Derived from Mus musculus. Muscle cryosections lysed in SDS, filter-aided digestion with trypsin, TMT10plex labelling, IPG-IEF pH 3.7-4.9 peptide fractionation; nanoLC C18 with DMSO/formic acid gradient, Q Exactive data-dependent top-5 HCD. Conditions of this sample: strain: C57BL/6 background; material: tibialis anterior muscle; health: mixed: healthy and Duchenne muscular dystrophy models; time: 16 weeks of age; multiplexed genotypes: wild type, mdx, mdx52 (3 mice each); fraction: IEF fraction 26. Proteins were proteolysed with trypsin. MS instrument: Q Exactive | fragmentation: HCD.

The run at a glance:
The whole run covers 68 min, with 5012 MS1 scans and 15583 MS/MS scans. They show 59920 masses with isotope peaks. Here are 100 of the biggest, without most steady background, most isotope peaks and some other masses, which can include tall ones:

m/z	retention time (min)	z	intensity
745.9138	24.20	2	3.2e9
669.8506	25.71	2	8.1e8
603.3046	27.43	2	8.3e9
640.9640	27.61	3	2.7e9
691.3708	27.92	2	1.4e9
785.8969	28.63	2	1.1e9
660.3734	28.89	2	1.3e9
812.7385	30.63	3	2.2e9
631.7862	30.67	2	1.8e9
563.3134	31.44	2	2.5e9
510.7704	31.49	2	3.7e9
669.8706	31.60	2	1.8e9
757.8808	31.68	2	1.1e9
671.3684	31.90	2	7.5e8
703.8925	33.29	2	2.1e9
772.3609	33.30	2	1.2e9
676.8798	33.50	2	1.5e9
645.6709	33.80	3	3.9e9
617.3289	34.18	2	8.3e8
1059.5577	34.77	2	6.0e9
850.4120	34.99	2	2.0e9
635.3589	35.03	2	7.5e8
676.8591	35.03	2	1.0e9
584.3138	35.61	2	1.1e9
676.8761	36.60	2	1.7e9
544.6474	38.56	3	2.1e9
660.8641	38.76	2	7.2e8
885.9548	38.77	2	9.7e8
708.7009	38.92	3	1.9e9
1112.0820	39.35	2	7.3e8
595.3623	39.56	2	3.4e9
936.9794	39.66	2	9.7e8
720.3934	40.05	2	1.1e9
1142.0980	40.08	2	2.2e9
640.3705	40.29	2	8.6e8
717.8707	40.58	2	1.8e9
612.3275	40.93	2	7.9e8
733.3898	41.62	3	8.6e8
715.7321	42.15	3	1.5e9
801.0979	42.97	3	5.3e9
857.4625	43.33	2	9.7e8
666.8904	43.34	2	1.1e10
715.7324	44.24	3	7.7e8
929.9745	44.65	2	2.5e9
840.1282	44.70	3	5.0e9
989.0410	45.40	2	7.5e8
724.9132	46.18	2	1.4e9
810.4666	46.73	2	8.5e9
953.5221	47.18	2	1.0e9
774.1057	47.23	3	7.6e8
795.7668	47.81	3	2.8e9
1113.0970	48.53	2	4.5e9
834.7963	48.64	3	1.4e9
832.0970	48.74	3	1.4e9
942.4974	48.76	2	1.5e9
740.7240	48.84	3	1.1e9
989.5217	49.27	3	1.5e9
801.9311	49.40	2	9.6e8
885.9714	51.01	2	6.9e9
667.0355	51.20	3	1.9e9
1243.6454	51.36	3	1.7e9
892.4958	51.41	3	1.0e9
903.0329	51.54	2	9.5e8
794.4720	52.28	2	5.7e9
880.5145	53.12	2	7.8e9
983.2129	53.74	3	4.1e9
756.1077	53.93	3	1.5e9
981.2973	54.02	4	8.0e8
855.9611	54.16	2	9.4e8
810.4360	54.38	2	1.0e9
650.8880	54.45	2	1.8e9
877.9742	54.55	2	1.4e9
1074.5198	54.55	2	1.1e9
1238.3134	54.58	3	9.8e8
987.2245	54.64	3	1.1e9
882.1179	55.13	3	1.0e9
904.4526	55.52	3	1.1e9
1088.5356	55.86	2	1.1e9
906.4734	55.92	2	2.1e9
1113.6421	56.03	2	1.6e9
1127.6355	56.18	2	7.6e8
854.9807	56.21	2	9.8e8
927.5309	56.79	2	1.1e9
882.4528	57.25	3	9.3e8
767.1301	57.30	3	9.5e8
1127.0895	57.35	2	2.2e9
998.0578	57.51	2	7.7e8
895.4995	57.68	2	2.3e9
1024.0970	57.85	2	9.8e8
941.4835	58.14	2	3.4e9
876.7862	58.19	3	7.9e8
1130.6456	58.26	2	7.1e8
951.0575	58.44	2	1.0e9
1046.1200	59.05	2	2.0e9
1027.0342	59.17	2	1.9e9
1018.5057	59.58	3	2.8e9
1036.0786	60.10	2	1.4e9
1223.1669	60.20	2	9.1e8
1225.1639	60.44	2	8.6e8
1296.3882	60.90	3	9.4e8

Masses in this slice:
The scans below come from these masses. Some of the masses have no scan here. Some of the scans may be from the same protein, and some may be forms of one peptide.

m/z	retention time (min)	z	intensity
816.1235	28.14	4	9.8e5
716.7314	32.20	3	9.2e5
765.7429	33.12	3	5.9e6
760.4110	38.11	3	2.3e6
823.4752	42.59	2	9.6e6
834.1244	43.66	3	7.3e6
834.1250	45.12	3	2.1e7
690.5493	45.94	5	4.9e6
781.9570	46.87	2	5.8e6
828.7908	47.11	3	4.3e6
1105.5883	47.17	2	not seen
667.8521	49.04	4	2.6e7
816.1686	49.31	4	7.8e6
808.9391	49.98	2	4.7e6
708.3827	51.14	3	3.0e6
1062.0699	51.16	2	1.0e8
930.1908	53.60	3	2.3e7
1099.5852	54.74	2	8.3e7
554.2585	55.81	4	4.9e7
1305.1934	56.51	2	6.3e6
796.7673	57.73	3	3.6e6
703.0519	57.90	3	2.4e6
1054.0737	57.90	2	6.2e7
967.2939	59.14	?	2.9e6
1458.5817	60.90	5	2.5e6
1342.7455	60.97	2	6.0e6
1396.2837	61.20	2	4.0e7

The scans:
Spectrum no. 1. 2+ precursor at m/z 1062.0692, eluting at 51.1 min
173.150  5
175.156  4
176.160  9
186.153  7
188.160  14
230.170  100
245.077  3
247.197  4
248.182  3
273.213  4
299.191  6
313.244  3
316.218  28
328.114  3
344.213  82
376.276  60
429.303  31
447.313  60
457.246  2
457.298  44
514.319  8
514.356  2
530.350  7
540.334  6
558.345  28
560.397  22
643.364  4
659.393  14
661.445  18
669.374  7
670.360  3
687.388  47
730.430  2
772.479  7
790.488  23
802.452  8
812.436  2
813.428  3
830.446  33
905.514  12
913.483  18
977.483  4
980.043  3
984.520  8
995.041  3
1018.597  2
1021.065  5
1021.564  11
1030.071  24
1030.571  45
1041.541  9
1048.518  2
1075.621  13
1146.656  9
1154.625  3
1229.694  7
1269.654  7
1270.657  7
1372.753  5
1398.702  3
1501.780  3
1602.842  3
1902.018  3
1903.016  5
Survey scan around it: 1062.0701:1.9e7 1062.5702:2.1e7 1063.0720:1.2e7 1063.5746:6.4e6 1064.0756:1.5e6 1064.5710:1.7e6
Sequence: [+229.1629]-NLTEE[+14.0157]M[+15.9949]AGLDETIAK[+229.1629]
Confidence: high
Lower-ranked matches: none
Fragment ions: cleaved tag at 230.170, internal-DE at 245.077, a1 at 316.218, b1 at 344.213, y1 at 376.276, a2 at 429.303, y2 at 447.313, b2 at 457.298, a3 at 530.350, b3-18 at 540.334, b3 at 558.345, y3 at 560.397, a4 at 659.393, y4 at 661.445, b4-18 at 669.374, b4-17 at 670.360, b4 at 687.388, y5-18 at 772.479, y5 at 790.488, a5 at 802.452, b5-18 at 812.436, b5 at 830.446, y6 at 905.514, b6-64 at 913.483, b6 at 977.483, b7-64 at 984.520, y7 at 1018.597, p-64^2 at 1030.071, p-64^2 isotope at 1030.571, b8-64 at 1041.541, b7 at 1048.518, y8 at 1075.621, y9 at 1146.656, b9-64 at 1154.625, y10-64 at 1229.694, b10-64 at 1269.654, b10-64 isotope at 1270.657, y11-64 at 1372.753, b11-64 at 1398.702, y13-64 at 1602.842

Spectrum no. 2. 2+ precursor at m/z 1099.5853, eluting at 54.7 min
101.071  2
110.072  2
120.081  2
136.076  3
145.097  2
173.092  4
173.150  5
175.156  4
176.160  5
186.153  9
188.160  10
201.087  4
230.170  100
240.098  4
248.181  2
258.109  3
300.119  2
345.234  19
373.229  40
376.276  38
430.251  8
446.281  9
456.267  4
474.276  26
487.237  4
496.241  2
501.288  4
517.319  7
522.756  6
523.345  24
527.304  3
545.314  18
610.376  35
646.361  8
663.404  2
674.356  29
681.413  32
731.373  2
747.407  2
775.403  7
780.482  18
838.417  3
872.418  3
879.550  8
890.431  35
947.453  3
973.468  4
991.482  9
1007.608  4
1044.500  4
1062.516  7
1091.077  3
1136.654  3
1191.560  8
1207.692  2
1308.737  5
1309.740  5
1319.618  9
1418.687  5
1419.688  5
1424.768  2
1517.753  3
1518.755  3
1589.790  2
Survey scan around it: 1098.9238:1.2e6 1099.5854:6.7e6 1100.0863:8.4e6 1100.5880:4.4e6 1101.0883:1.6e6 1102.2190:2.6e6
Sequence: [+229.1629]-E[+14.0157]TAETDTAEQVVASFK[+229.1629]
Confidence: high
Lower-ranked matches: none
Fragment ions: immonium Q at 101.071, immonium F at 120.081, internal-TA-28 at 145.097, internal-TA at 173.092, internal-AE at 201.087, cleaved tag at 230.170, internal-EQ-18 at 240.098, internal-EQ at 258.109, a1 at 345.234, b1 at 373.229, y1 at 376.276, a2 at 446.281, b2-18 at 456.267, b2 at 474.276, a3 at 517.319, y2 at 523.345, b3-18 at 527.304, b3 at 545.314, y3 at 610.376, y10-17^2 at 646.361, y4-18 at 663.404, b4 at 674.356, y4 at 681.413, a5 at 747.407, b5 at 775.403, y5 at 780.482, b6-18 at 872.418, y6 at 879.550, b6 at 890.431, b7-18 at 973.468, b7 at 991.482, y7 at 1007.608, b8-18 at 1044.500, b8 at 1062.516, p-17^2 at 1091.077, y8 at 1136.654, b9 at 1191.560, y9 at 1207.692, y10 at 1308.737, y10 isotope at 1309.740, b10 at 1319.618, b11 at 1418.687, b11 isotope at 1419.688, b12 at 1517.753, b12 isotope at 1518.755

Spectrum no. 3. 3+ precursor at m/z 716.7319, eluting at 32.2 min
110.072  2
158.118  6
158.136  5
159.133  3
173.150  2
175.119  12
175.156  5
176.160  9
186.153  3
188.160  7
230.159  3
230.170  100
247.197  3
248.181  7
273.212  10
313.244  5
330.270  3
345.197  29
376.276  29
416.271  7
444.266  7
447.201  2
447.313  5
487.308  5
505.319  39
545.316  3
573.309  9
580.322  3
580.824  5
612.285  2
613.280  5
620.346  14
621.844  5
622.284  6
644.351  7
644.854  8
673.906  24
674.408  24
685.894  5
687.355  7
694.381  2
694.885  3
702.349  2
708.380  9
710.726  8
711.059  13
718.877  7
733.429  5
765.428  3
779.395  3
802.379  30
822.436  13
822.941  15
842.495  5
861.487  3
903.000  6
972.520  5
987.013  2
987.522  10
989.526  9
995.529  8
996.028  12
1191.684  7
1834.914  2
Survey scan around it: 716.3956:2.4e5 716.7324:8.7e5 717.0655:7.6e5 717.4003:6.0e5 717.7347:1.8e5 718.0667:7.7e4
Sequence: [+229.1629]-DVENDK[+229.1629]QQLDEK[+229.1629]
Confidence: very high
Lower-ranked matches: none
Fragment ions: cleaved tag at 230.170, b1 at 345.197, y1 at 376.276, a2 at 416.271, b2 at 444.266, y2-18 at 487.308, y2 at 505.319, a3 at 545.316, b3 at 573.309, b6^2 at 580.322, y3 at 620.346, b7^2 at 644.351, b7^2 isotope at 644.854, y7^2 at 673.906, y7^2 isotope at 674.408, b4 at 687.355, b8^2 at 708.380, p-18^3 at 710.726, p-17^3 at 711.059, y4 at 733.429, b5 at 802.379, b10^2 at 822.436, b10^2 isotope at 822.941, y5 at 861.487, y6-17 at 972.520

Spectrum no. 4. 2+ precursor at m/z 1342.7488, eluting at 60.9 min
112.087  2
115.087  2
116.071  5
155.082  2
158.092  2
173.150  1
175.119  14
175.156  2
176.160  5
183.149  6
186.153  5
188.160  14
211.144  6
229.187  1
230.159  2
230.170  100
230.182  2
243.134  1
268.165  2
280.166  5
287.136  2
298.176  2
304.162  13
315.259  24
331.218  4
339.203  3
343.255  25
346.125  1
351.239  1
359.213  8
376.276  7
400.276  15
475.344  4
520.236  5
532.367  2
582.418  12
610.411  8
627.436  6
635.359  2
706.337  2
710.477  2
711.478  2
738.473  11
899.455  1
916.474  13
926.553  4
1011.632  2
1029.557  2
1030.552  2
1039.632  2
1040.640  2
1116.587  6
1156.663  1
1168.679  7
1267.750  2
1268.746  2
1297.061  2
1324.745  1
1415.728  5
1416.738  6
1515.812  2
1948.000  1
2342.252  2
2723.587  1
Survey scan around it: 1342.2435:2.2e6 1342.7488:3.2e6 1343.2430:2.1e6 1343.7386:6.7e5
Sequence: [+229.1629]-IGPLQSTLEVGLESLPLSVSEER with an M+2 precursor
Confidence: very high
Lower-ranked matches: none
Fragment ions: immonium R-17 at 112.087, internal-GP at 155.082, y1-17 at 158.092, y1 at 175.119, internal-PL-28 at 183.149, internal-PL at 211.144, cleaved tag at 230.170, internal-LE at 243.134, internal-GPL at 268.165, internal-SLP-18 at 280.166, y2-17 at 287.136, internal-SLP at 298.176, y2 at 304.162, a1 at 315.259, internal-PLQ at 339.203, b1 at 343.255, internal-SEE at 346.125, b2 at 400.276, y4 at 520.236, a4 at 582.418, b4 at 610.411, y6 at 706.337, a5 at 710.477, a5 isotope at 711.478, b5 at 738.473, y8-17 at 899.455, y8 at 916.474, b7 at 926.553, y9 at 1029.557, y9 isotope at 1030.552, b8 at 1039.632, b8 isotope at 1040.640, y10 at 1116.587, b9 at 1168.679, b10 at 1267.750, b10 isotope at 1268.746, y13 at 1415.728, y13 isotope at 1416.738

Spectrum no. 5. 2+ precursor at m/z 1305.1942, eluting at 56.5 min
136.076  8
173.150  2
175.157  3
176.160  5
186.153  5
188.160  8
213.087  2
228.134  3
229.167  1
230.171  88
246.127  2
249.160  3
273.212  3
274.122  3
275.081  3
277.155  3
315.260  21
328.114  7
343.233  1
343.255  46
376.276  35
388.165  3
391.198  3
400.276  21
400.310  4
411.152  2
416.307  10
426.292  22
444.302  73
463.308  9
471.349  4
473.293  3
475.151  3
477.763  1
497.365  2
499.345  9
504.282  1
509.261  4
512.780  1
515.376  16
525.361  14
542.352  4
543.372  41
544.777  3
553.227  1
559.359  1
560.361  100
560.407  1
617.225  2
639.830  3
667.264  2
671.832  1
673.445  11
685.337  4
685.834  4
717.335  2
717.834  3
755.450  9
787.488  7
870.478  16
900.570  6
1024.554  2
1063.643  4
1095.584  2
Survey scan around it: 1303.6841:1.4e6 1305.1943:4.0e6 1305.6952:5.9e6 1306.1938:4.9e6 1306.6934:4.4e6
Sequence: [+229.1629]-LTVPDDM[+15.9949]AANC[+57.0215]IYLNIPSK[+229.1629]
Confidence: very high
Lower-ranked matches: none
Fragment ions: immonium Y at 136.076, internal-PD at 213.087, internal-LN at 228.134, cleaved tag at 230.171, internal-C[+57.0215]I-28 at 246.127, internal-IY-28 at 249.160, internal-C[+57.0215]I at 274.122, internal-NC[+57.0215] at 275.081, internal-IY at 277.155, a1 at 315.260, internal-PDD at 328.114, b1 at 343.255, y1 at 376.276, internal-NC[+57.0215]I at 388.165, internal-YLN at 391.198, a2 at 416.307, b2-18 at 426.292, b2 at 444.302, y2 at 463.308, internal-PDDM[+15.9949] at 475.151, internal-IYLN at 504.282, a3 at 515.376, b3-18 at 525.361, y3-18 at 542.352, b3 at 543.372, y3 at 560.361, internal-PDDM[+15.9949]AA at 617.225, y4 at 673.445, b5 at 755.450, y5 at 787.488, b6 at 870.478, y6 at 900.570, b8-64 at 1024.554, y7 at 1063.643, b9-64 at 1095.584

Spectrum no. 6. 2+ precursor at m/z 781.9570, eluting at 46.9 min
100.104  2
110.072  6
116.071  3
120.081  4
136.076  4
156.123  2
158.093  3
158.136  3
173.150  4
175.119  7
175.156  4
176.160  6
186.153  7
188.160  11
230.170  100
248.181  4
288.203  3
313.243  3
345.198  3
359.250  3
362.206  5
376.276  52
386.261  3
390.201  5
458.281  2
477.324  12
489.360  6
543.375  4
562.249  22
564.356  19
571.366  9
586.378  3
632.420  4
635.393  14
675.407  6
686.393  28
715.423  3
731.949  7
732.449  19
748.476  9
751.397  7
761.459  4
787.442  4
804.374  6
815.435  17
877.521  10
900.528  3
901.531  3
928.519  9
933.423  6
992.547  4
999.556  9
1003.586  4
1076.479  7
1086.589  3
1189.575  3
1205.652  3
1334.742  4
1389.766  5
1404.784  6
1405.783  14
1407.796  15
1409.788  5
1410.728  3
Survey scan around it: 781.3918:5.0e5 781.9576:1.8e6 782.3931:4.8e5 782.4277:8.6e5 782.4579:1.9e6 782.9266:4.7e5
Sequence: [+229.1629]-LK[+100.0160]DELASTK[+229.1629]
Confidence: high
Lower-ranked matches: none
Fragment ions: cleaved tag at 230.170, y1-17 at 359.250, y1 at 376.276, y2 at 477.324, a2 at 543.375, y3 at 564.356, b2 at 571.366, y4 at 635.393, b3 at 686.393, y5 at 748.476, a4 at 787.442, b4 at 815.435, y6 at 877.521, a5 at 900.528, a5 isotope at 901.531, b5 at 928.519, y7 at 992.547, b6 at 999.556, b7 at 1086.589

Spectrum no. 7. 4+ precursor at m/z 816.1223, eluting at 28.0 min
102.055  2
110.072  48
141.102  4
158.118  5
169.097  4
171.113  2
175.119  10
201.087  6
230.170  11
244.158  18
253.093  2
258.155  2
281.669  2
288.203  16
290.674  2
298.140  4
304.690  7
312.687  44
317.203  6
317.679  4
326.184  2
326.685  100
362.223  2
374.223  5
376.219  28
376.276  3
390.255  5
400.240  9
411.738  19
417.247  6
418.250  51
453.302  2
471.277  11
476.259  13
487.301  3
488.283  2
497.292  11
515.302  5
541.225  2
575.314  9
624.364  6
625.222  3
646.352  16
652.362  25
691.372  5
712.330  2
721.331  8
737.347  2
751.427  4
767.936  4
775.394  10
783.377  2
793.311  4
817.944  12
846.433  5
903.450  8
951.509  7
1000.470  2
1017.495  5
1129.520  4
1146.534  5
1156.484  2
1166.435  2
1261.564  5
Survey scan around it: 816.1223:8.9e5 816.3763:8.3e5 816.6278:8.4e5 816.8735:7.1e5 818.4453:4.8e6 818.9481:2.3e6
Sequence: [+229.1629]-STPHVAEPAENEHDEQDENGAEASAELR
Confidence: very high
Lower-ranked matches: none
Fragment ions: immonium E at 102.055, immonium H at 110.072, internal-PA-28 at 141.102, internal-PA at 169.097, internal-VA at 171.113, y1 at 175.119, internal-AE at 201.087, cleaved tag at 230.170, internal-HD at 253.093, y2 at 288.203, internal-AEP at 298.140, b1 at 317.203, b4-18^2 at 317.679, b4^2 at 326.685, b5^2 at 376.219, a2 at 390.255, b2-18 at 400.240, b6^2 at 411.738, y3 at 417.247, b2 at 418.250, b7^2 at 476.259, y4 at 488.283, b3-18 at 497.292, b3 at 515.302, internal-PAENE at 541.225, y5 at 575.314, a4 at 624.364, y6 at 646.352, b4 at 652.362, b5 at 751.427, y7 at 775.394, y8 at 846.433, y9 at 903.450, b7 at 951.509, y10-17 at 1000.470, y10 at 1017.495, y11-17 at 1129.520, y11 at 1146.534, y12 at 1261.564

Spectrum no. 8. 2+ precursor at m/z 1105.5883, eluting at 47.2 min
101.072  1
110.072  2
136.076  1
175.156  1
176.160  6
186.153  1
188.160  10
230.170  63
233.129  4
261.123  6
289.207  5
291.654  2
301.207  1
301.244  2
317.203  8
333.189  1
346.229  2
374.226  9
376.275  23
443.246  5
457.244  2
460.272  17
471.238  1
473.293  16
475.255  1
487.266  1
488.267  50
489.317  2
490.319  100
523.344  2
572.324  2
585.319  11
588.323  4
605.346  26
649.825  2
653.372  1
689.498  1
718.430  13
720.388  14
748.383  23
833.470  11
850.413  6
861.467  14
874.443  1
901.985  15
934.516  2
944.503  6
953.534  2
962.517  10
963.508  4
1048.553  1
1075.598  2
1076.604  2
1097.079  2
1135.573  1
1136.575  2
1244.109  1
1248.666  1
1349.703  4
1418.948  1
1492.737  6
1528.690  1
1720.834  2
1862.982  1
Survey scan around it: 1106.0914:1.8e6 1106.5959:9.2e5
Sequence: [+229.1629]-SGNPYITLSSQDIN[+0.9840]NK[+229.1629]
Confidence: very high
Lower-ranked matches: none
Fragment ions: immonium Q at 101.072, immonium Y at 136.076, cleaved tag at 230.170, internal-PY-28 at 233.129, internal-PY at 261.123, a1 at 289.207, b1 at 317.203, a2 at 346.229, b2 at 374.226, y1 at 376.275, a3 at 460.272, b3-17 at 471.238, y2-17 at 473.293, internal-PYIT at 475.255, b3 at 488.267, y2 at 490.319, b4 at 585.319, y3-17 at 588.323, y3 at 605.346, y4 at 718.430, a5 at 720.388, b5 at 748.383, a6 at 833.470, b6 at 861.467, a7 at 934.516, b7-18 at 944.503, b7 at 962.517, y7 at 1048.553, b8 at 1075.598, b8 isotope at 1076.604, p-17^2 at 1097.079, y8 at 1135.573, y9 at 1248.666, y10 at 1349.703, b12 at 1492.737

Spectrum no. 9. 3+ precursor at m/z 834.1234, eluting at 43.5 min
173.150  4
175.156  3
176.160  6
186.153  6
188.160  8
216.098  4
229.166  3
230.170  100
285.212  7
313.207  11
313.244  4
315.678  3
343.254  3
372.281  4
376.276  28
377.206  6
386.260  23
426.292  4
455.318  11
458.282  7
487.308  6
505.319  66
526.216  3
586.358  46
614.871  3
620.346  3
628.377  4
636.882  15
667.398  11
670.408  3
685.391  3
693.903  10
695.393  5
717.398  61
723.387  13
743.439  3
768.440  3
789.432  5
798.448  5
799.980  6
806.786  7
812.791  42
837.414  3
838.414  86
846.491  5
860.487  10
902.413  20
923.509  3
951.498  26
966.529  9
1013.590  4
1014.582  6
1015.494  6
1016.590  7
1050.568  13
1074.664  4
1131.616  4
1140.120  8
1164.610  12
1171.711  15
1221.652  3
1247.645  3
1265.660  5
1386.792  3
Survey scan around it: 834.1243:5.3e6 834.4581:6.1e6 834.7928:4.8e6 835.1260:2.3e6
Sequence: [+229.1629]-M[+15.9949]LD[-18.0106]AEDIVNTPK[+229.1629]PDEK[+229.1629]
Confidence: low
Lower-ranked matches: [+229.1629]-M[+15.9949]LDAED[-18.0106]IVNTPK[+229.1629]PDEK[+229.1629] (low); [+229.1629]-M[+15.9949]LDAE[-18.0106]DIVNTPK[+229.1629]PDEK[+229.1629] (very low)
Fragment ions under the best match: cleaved tag at 230.170, y1 at 376.276, b1 at 377.206, b2-64 at 426.292, y2-18 at 487.308, y2 at 505.319, y6^2 at 586.358, y3 at 620.346, y7^2 at 636.882, internal-PK[+229.1629]PD at 667.398, internal-NTPK[+229.1629] at 670.408, y8-17^2 at 685.391, y8^2 at 693.903, y4 at 717.398, b5-64 at 723.387, y9^2 at 743.439, y10^2 at 799.980, p-64^3 at 812.791, b6-64 at 838.414, b6 at 902.413, b7-64 at 951.498, b7 at 1015.494, b8-64 at 1050.568, y5 at 1074.664, b9-64 at 1164.610, y6 at 1171.711, b10-64 at 1265.660, y8 at 1386.792

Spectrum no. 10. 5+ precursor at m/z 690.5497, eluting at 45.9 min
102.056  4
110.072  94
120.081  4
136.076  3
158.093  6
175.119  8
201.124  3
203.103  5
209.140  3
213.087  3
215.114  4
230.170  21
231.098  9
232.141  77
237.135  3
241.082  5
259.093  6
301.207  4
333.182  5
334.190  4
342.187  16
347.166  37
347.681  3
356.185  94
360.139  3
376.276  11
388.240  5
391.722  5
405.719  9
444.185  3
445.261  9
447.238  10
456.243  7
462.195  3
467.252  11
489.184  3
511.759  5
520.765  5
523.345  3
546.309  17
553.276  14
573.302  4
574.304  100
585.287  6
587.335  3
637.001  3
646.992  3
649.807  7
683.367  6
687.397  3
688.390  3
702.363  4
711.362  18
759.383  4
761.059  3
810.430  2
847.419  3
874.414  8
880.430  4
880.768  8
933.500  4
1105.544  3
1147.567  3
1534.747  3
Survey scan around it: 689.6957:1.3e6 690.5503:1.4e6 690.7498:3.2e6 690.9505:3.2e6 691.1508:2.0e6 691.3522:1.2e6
Sequence: [+229.1629]-ASGEHVTEEEIESLMK[+229.1629]DGDK[+229.1629]NN[+0.9840]DGR
Confidence: high
Lower-ranked matches: none
Fragment ions: immonium E at 102.056, immonium H at 110.072, y1-17 at 158.093, y1 at 175.119, internal-VT at 201.124, internal-TE-28 at 203.103, internal-HV-28 at 209.140, internal-TE-18 at 213.087, y2-17 at 215.114, cleaved tag at 230.170, internal-TE at 231.098, y2 at 232.141, internal-HV at 237.135, internal-EE-18 at 241.082, internal-EE at 259.093, b1 at 301.207, y3 at 347.166, b5^2 at 356.185, internal-TEE at 360.139, b2 at 388.240, b6^2 at 405.719, y4-18 at 444.185, b3 at 445.261, b7-18^2 at 447.238, b7^2 at 456.243, y4 at 462.195, y6^2 at 467.252, internal-TEEE at 489.184, b8-18^2 at 511.759, b8^2 at 520.765, a4 at 546.309, y8^2 at 553.276, b4 at 574.304, b9^2 at 585.287, internal-DK[+229.1629]N at 587.335, y13^3 at 637.001, b10^2 at 649.807, a5 at 683.367, internal-DK[+229.1629]NN[+0.9840] at 702.363, b5 at 711.362, b6 at 810.430, y19^3 at 880.430, y19^3 isotope at 880.768, y6 at 933.500, y8 at 1105.544

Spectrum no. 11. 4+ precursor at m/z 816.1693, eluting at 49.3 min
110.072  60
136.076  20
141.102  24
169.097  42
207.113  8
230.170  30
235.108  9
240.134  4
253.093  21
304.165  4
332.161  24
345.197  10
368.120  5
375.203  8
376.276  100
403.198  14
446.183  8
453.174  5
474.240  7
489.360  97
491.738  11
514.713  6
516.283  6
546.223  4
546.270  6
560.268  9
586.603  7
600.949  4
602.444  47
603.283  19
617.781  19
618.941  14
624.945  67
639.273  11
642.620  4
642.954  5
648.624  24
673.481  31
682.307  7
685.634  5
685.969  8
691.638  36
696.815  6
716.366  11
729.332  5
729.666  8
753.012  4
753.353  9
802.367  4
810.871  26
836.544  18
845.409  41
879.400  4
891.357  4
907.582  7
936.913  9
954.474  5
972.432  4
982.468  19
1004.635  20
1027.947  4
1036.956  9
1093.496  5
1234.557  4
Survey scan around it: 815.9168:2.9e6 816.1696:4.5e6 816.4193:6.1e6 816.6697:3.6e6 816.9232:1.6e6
Sequence: [+229.1629]-DEELEHHDTGLDHDAELAPAYALLK[+229.1629] with an M+1 precursor
Confidence: very high
Lower-ranked matches: none
Fragment ions: immonium H at 110.072, immonium Y at 136.076, internal-AP-28 at 141.102, internal-AP at 169.097, internal-AY-28 at 207.113, cleaved tag at 230.170, internal-AY at 235.108, internal-APA at 240.134, internal-HD at 253.093, internal-PAY at 332.161, b1 at 345.197, internal-DHD at 368.120, y1 at 376.276, internal-APAY at 403.198, internal-HDAE at 453.174, b2 at 474.240, y2 at 489.360, b6^2 at 491.738, internal-PAYAL at 516.283, b7^2 at 560.268, b13^3 at 586.603, y3 at 602.444, b3 at 603.283, b8^2 at 617.781, b14^3 at 624.945, b15^3 at 648.624, y4 at 673.481, b16^3 at 691.638, b10^2 at 696.815, b4 at 716.366, b17^3 at 729.332, b17^3 isotope at 729.666, b18^3 at 753.012, b11^2 at 753.353, b12^2 at 810.871, y5 at 836.544, b5 at 845.409, b13^2 at 879.400, y6 at 907.582, b14^2 at 936.913, a6 at 954.474, b15^2 at 972.432, b6 at 982.468, y7 at 1004.635, b16-18^2 at 1027.947, b16^2 at 1036.956, b17^2 at 1093.496, b8 at 1234.557

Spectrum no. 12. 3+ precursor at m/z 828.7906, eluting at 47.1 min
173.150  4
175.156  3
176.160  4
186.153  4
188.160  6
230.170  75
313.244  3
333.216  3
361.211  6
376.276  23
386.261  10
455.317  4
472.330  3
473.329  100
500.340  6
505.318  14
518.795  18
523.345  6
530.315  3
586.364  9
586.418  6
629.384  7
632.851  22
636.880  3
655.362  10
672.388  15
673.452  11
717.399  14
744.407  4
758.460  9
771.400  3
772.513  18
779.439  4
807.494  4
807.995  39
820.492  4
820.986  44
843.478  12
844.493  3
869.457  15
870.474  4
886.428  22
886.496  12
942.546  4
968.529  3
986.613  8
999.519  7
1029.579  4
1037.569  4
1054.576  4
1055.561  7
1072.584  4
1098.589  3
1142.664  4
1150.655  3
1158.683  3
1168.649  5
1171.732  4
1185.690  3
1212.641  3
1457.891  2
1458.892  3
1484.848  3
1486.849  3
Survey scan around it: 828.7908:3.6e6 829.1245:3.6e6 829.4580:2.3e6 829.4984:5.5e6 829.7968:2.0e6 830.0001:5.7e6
Sequence: [+229.1629]-MLD[-18.0106]AEDIVNTPK[+229.1629]PDEK[+229.1629]
Confidence: moderate
Lower-ranked matches: [+229.1629]-MLDAE[-18.0106]DIVNTPK[+229.1629]PDEK[+229.1629] (very low); [+229.1629]-MLDAED[-18.0106]IVNTPK[+229.1629]PDEK[+229.1629] (very low)
Fragment ions under the best match: cleaved tag at 230.170, a1 at 333.216, b1 at 361.211, y1 at 376.276, y2 at 505.318, y6^2 at 586.364, y7^2 at 636.880, y4 at 717.399, b5 at 771.400, b6 at 886.428, b7 at 999.519, b8 at 1098.589, y6 at 1171.732, b9 at 1212.641

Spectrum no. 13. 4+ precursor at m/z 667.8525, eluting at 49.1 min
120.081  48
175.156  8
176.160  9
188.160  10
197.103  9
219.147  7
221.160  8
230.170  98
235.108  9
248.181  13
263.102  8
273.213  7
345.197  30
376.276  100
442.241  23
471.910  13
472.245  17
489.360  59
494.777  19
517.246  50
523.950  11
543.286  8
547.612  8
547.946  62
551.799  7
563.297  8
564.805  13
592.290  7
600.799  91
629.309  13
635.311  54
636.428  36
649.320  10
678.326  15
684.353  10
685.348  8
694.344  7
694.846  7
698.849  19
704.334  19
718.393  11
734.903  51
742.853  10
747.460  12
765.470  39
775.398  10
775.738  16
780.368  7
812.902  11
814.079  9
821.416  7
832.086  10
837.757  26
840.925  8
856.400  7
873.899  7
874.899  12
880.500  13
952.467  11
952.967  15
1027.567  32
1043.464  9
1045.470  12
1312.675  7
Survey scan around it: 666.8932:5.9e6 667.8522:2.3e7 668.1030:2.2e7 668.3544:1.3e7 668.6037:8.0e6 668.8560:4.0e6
Sequence: [+229.1629]-DGDK[+229.1629]NN[-17.0265]DGRIDFDEFLK[+229.1629]
Confidence: moderate
Lower-ranked matches: none
Fragment ions: immonium F at 120.081, cleaved tag at 230.170, internal-DF-28 at 235.108, internal-DF at 263.102, b1 at 345.197, y1 at 376.276, internal-DGRI at 442.241, b9^3 at 471.910, b9^3 isotope at 472.245, y2 at 489.360, b5^2 at 494.777, b3 at 517.246, b6^2 at 543.286, b11^3 at 547.946, b7-17^2 at 592.290, b7^2 at 600.799, b8^2 at 629.309, b13^3 at 635.311, y3 at 636.428, b14^3 at 678.326, internal-DK[+229.1629]NN[-17.0265] at 684.353, b9-17^2 at 698.849, y10^2 at 734.903, y4-18 at 747.460, y4 at 765.470, y16^3 at 775.398, y16^3 isotope at 775.738, b11-17^2 at 812.902, b11^2 at 821.416, y12^2 at 840.925, y5 at 880.500, b13^2 at 952.467, b13^2 isotope at 952.967, y6 at 1027.567

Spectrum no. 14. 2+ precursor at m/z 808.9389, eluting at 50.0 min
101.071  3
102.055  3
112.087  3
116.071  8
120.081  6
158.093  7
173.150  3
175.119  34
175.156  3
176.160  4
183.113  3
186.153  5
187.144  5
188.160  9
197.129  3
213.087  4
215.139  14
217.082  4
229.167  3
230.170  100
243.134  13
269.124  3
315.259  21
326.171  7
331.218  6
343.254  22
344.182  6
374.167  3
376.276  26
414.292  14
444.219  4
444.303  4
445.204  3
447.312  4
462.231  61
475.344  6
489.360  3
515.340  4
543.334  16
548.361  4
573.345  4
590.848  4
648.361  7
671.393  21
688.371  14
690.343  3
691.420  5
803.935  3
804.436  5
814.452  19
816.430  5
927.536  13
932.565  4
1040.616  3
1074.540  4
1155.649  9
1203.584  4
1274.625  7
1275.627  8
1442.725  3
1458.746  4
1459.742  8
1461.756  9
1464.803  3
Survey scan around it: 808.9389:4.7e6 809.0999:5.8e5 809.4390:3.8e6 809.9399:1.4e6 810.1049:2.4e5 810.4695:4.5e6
Sequence: [+229.1629]-IAEQE[+14.0157]LLDASER
Confidence: high
Lower-ranked matches: none
Fragment ions: immonium Q at 101.071, immonium E at 102.055, immonium R-17 at 112.087, y1-17 at 158.093, y1 at 175.119, internal-SE at 217.082, cleaved tag at 230.170, a1 at 315.259, b1 at 343.254, y3-17 at 374.167, b2 at 414.292, y4-18 at 444.219, y4-17 at 445.204, y4 at 462.231, a3 at 515.340, b3 at 543.334, b4 at 671.393, y6 at 690.343, b5 at 814.452, b6 at 927.536, b7 at 1040.616, y9 at 1074.540, b8 at 1155.649, y10 at 1203.584, y11 at 1274.625, y11 isotope at 1275.627

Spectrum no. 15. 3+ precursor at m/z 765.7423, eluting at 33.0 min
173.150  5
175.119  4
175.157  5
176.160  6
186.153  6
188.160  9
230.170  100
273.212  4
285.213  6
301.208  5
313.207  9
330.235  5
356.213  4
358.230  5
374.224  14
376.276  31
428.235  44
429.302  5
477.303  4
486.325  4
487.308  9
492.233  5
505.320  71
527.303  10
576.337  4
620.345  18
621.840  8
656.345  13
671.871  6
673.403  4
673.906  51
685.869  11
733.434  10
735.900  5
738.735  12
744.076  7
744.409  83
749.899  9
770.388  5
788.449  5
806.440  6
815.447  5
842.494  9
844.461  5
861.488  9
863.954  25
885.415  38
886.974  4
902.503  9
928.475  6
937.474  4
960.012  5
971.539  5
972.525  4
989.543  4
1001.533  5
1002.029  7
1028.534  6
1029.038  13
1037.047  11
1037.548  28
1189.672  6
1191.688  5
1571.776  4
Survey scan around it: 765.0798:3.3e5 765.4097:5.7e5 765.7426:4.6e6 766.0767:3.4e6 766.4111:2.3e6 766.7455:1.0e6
Compared with scan 3, this peptide measures about 147.03 Da heavier. The peaks in common include scan 3's y1, y2, y3, y4, y5 and y7^2. Moved by the same mass: that scan's b1 to 492.233 (b2 here).
Sequence: [+229.1629]-M[+15.9949]DVENDK[+229.1629]QQLDEK[+229.1629]
Confidence: very high
Lower-ranked matches: none
Fragment ions: cleaved tag at 230.170, y1 at 376.276, b2-64 at 428.235, y2-18 at 487.308, b2 at 492.233, y2 at 505.320, b3-64 at 527.303, y3 at 620.345, b4-64 at 656.345, y7^2 at 673.906, y4 at 733.434, p-64^3 at 744.409, b5-64 at 770.388, y9^2 at 788.449, y5-17 at 844.461, y5 at 861.488, b6-64 at 885.415, y11^2 at 902.503, y12^2 at 960.012, y6-18 at 971.539, y6-17 at 972.525, y6 at 989.543

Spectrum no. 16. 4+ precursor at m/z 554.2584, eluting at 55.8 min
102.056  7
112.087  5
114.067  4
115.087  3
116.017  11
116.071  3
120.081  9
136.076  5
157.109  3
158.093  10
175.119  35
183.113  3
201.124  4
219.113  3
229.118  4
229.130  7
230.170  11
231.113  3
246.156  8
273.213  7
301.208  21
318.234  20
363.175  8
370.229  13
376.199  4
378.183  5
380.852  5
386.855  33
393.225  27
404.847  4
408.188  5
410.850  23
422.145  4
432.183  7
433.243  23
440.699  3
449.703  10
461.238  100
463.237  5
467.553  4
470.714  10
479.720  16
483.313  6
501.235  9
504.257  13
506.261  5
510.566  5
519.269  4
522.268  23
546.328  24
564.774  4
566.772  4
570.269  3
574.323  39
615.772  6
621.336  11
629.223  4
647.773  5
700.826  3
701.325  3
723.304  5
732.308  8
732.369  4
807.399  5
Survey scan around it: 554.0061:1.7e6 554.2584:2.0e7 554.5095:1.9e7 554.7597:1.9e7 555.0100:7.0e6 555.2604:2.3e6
Sequence: [+229.1629]-AC[+57.0215]LISM[+15.9949]GYDLGEVEFAR + a calcium ion in place of two protons (+37.947 Da) (site open)
Confidence: high
Lower-ranked matches: none
Fragment ions: immonium E at 102.056, immonium R-17 at 112.087, immonium F at 120.081, immonium Y at 136.076, y1-18 at 157.109, y1-17 at 158.093, y1 at 175.119, internal-IS-18 at 183.113, internal-IS at 201.124, internal-FA at 219.113, internal-EV at 229.118, y2-17 at 229.130, cleaved tag at 230.170, y2 at 246.156, a1 at 273.213, b1 at 301.208, y3-17 at 376.199, y3 at 393.225, a2 at 433.243, b2 at 461.238, y4-18 at 504.257, y4 at 522.268, a3 at 546.328, b3 at 574.323, y5 at 621.336, y6-18 at 732.369, y7 at 807.399

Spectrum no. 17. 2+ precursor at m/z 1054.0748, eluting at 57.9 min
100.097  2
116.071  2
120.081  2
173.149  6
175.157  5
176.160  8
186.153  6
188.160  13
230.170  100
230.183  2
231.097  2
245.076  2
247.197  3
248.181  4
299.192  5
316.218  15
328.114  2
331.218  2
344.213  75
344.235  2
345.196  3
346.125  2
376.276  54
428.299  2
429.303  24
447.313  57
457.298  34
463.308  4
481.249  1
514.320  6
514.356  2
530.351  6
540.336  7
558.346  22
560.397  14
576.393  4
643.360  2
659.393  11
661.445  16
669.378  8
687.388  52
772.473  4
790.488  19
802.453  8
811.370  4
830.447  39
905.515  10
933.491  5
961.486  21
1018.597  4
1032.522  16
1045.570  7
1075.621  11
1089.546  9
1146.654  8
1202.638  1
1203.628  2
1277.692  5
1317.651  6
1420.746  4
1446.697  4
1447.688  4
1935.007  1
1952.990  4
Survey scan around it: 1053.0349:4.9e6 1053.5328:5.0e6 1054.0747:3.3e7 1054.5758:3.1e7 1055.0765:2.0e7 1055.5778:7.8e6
Compared with scan 1, the neutral mass is about 15.99 Da lighter. Shared peaks include scan 1's y2, y3, y4, y5, y6, y7, y8 and y9. Moved by the same mass: scan 1's b6 to 961.486, b7 to 1032.522.
Sequence: [+229.1629]-NLTEE[+14.0157]MAGLDETIAK[+229.1629]
Confidence: high
Lower-ranked matches: none
Fragment ions: cleaved tag at 230.170, internal-TE at 231.097, internal-DE at 245.076, a1 at 316.218, internal-DET-18 at 328.114, b1 at 344.213, internal-DET at 346.125, y1 at 376.276, a2 at 429.303, y2 at 447.313, b2 at 457.298, a3 at 530.351, b3-18 at 540.336, b3 at 558.346, y3 at 560.397, a4 at 659.393, y4 at 661.445, b4-18 at 669.378, b4 at 687.388, y5-18 at 772.473, y5 at 790.488, a5 at 802.453, b5 at 830.447, y6 at 905.515, a6 at 933.491, b6 at 961.486, y7 at 1018.597, b7 at 1032.522, y8 at 1075.621, b8 at 1089.546, y9 at 1146.654, b9 at 1202.638, y10 at 1277.692, b10 at 1317.651, y11 at 1420.746, b11 at 1446.697, b11 isotope at 1447.688

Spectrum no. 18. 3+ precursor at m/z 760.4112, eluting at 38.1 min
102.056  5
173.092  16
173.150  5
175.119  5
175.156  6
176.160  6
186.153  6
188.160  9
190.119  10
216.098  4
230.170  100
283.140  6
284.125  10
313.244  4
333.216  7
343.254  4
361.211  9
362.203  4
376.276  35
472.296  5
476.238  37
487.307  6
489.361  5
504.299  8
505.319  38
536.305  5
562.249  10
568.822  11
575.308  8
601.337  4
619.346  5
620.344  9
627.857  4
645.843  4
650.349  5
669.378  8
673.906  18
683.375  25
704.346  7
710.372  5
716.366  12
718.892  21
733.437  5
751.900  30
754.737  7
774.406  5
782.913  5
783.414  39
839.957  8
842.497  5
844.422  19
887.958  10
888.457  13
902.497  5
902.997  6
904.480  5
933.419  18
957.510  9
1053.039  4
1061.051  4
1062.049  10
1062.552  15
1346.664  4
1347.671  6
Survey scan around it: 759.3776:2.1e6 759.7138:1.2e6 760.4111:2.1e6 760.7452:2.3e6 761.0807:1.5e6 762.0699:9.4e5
Against scan 15, this peptide measures about 15.99 Da lighter. Shared peaks include scan 15's y1, y2, y3, y4, y7^2 and y11^2. Moved by the same mass: that scan's b2 to 476.238.
Sequence: [+229.1629]-MDVENDK[+229.1629]QQLDEK[+229.1629]
Confidence: very high
Lower-ranked matches: none
Fragment ions: immonium E at 102.056, cleaved tag at 230.170, a1 at 333.216, b1 at 361.211, y1 at 376.276, b2 at 476.238, y2-18 at 487.307, y2 at 505.319, b3 at 575.308, y3 at 620.344, b7^2 at 645.843, y7^2 at 673.906, b4 at 704.346, y4 at 733.437, p-17^3 at 754.737, b11^2 at 887.958, b11^2 isotope at 888.457, y11^2 at 902.497, y11^2 isotope at 902.997, b6 at 933.419

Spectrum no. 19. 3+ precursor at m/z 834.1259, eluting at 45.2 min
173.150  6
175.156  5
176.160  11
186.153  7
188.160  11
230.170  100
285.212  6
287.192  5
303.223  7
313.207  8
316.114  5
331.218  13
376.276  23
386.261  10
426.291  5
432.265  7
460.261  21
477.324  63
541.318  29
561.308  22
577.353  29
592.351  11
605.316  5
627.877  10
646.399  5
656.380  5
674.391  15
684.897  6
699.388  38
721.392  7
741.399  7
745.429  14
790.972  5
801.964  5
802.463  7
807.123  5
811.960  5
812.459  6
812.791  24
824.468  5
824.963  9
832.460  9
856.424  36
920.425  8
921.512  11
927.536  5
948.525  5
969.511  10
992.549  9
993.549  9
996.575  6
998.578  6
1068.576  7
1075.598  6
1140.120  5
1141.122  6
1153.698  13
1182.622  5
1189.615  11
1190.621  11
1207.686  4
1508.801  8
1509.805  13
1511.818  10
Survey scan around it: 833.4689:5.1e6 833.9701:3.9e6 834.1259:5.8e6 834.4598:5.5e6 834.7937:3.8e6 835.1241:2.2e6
Sequence: [+229.1629]-M[+15.9949]LDAEDIVNTPK[+229.1629]PD[-18.0106]EK[+229.1629]
Confidence: very low
Lower-ranked matches: [+229.1629]-M[+15.9949]LDAEDIVNTPK[+229.1629]PDE[-18.0106]K[+229.1629] (very low)
Fragment ions under the best match: cleaved tag at 230.170, y1 at 376.276, b2-64 at 426.291, b3-64 at 541.318, y6^2 at 577.353, b3 at 605.316, y7^2 at 627.877, y8^2 at 684.897, y4 at 699.388, b5-64 at 741.399, y10^2 at 790.972, p-64^3 at 812.791, b6-64 at 856.424, b6 at 920.425, y13^2 at 948.525, b7-64 at 969.511, b8-64 at 1068.576, y6 at 1153.698, b9-64 at 1182.622

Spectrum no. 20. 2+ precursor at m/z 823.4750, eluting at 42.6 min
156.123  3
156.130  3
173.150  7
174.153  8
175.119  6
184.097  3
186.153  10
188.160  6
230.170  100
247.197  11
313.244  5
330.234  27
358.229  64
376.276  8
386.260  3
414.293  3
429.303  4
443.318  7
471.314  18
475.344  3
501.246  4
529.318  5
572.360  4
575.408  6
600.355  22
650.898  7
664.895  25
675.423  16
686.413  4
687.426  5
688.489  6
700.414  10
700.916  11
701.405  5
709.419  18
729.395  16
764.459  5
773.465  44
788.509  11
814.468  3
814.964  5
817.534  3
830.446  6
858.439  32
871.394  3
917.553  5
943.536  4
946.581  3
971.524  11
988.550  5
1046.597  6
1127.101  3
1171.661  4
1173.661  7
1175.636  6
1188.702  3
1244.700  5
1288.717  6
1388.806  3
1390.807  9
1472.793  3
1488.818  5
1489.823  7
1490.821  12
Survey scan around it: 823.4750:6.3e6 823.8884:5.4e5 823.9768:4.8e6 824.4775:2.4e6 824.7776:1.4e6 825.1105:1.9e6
Sequence: [+229.1629]-QLEEEIK[+100.0160]AK[+229.1629]
Confidence: high
Lower-ranked matches: none
Fragment ions: cleaved tag at 230.170, a1 at 330.234, b1 at 358.229, y1 at 376.276, y2-18 at 429.303, a2 at 443.318, b2 at 471.314, a3 at 572.360, b3 at 600.355, y3 at 675.423, a4 at 701.405, b4 at 729.395, y4 at 788.509, p-18^2 at 814.468, p-17^2 at 814.964, a5 at 830.446, b5 at 858.439, y5 at 917.553, a6 at 943.536, b6 at 971.524, y6 at 1046.597, y7 at 1175.636, y8 at 1288.717

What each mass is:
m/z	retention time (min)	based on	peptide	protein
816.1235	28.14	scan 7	[+229.1629]-STPHVAEPAENEHDEQDENGAEASAELR	Msn
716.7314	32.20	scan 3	[+229.1629]-DVENDK[+229.1629]QQLDEK[+229.1629]	Myh1
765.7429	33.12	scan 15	[+229.1629]-M[+15.9949]DVENDK[+229.1629]QQLDEK[+229.1629]	Myh1
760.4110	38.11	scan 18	[+229.1629]-MDVENDK[+229.1629]QQLDEK[+229.1629]	Myh1
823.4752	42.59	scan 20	[+229.1629]-QLEEEIK[+100.0160]AK[+229.1629]	Myh1
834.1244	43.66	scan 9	[+229.1629]-M[+15.9949]LD[-18.0106]AEDIVNTPK[+229.1629]PDEK[+229.1629] (site uncertain)	Actn3
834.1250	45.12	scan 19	[+229.1629]-M[+15.9949]LDAEDIVNTPK[+229.1629]PD[-18.0106]EK[+229.1629] (only a guess)	Actn3, if the peptide is right
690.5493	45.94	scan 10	[+229.1629]-ASGEHVTEEEIESLMK[+229.1629]DGDK[+229.1629]NN[+0.9840]DGR	Tnnc2
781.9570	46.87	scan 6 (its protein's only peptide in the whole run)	[+229.1629]-LK[+100.0160]DELASTK[+229.1629]	Bcap31 (rests on one peptide)
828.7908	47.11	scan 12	[+229.1629]-MLD[-18.0106]AEDIVNTPK[+229.1629]PDEK[+229.1629] (site uncertain)	Actn3
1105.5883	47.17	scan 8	[+229.1629]-SGNPYITLSSQDIN[+0.9840]NK[+229.1629]	Actn3
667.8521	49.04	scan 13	[+229.1629]-DGDK[+229.1629]NN[-17.0265]DGRIDFDEFLK[+229.1629] (uncertain)	Tnnc2, if the peptide is right
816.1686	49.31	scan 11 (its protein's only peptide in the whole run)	[+229.1629]-DEELEHHDTGLDHDAELAPAYALLK[+229.1629] with an M+1 precursor	Coq7 (rests on one peptide)
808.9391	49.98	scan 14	[+229.1629]-IAEQE[+14.0157]LLDASER	Myh1 (or a close relative)
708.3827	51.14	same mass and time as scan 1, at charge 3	[+229.1629]-NLTEE[+14.0157]M[+15.9949]AGLDETIAK[+229.1629]	Myh1 (or a close relative)
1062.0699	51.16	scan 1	[+229.1629]-NLTEE[+14.0157]M[+15.9949]AGLDETIAK[+229.1629]	Myh1 (or a close relative)
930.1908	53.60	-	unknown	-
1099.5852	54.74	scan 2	[+229.1629]-E[+14.0157]TAETDTAEQVVASFK[+229.1629]	Actn3
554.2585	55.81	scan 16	[+229.1629]-AC[+57.0215]LISM[+15.9949]GYDLGEVEFAR with a calcium ion in place of two protons (+37.947 Da) (unlocalised)	Actn3
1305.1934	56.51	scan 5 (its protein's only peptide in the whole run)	[+229.1629]-LTVPDDM[+15.9949]AANC[+57.0215]IYLNIPSK[+229.1629]	Ddah1 (rests on one peptide)
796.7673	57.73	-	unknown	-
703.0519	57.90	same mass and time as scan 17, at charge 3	[+229.1629]-NLTEE[+14.0157]MAGLDETIAK[+229.1629]	Myh1 (or a close relative)
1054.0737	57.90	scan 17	[+229.1629]-NLTEE[+14.0157]MAGLDETIAK[+229.1629]	Myh1 (or a close relative)
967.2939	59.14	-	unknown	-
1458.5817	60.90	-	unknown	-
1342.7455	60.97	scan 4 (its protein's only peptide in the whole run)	[+229.1629]-IGPLQSTLEVGLESLPLSVSEER with an M+2 precursor	Ube3c (rests on one peptide)
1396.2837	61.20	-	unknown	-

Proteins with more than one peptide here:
- Scans 1, 3, 14, 15, 17, 18 and 20: 5 peptides of Myosin-1 (Myh1, Q5SX40). These scans cover residues 984-998, 1074-1086, 1325-1333 and 1708-1719 of its 1942 residues. 2 of the peptides could also come from a close relative.
- Scans 2, 8, 9, 12 and 16: 4 peptides of Alpha-actinin-3 (Actn3, O88990). These scans cover residues 234-249, 601-616, 786-802 and 827-842 of its 900 residues. Scan 19 may belong here too.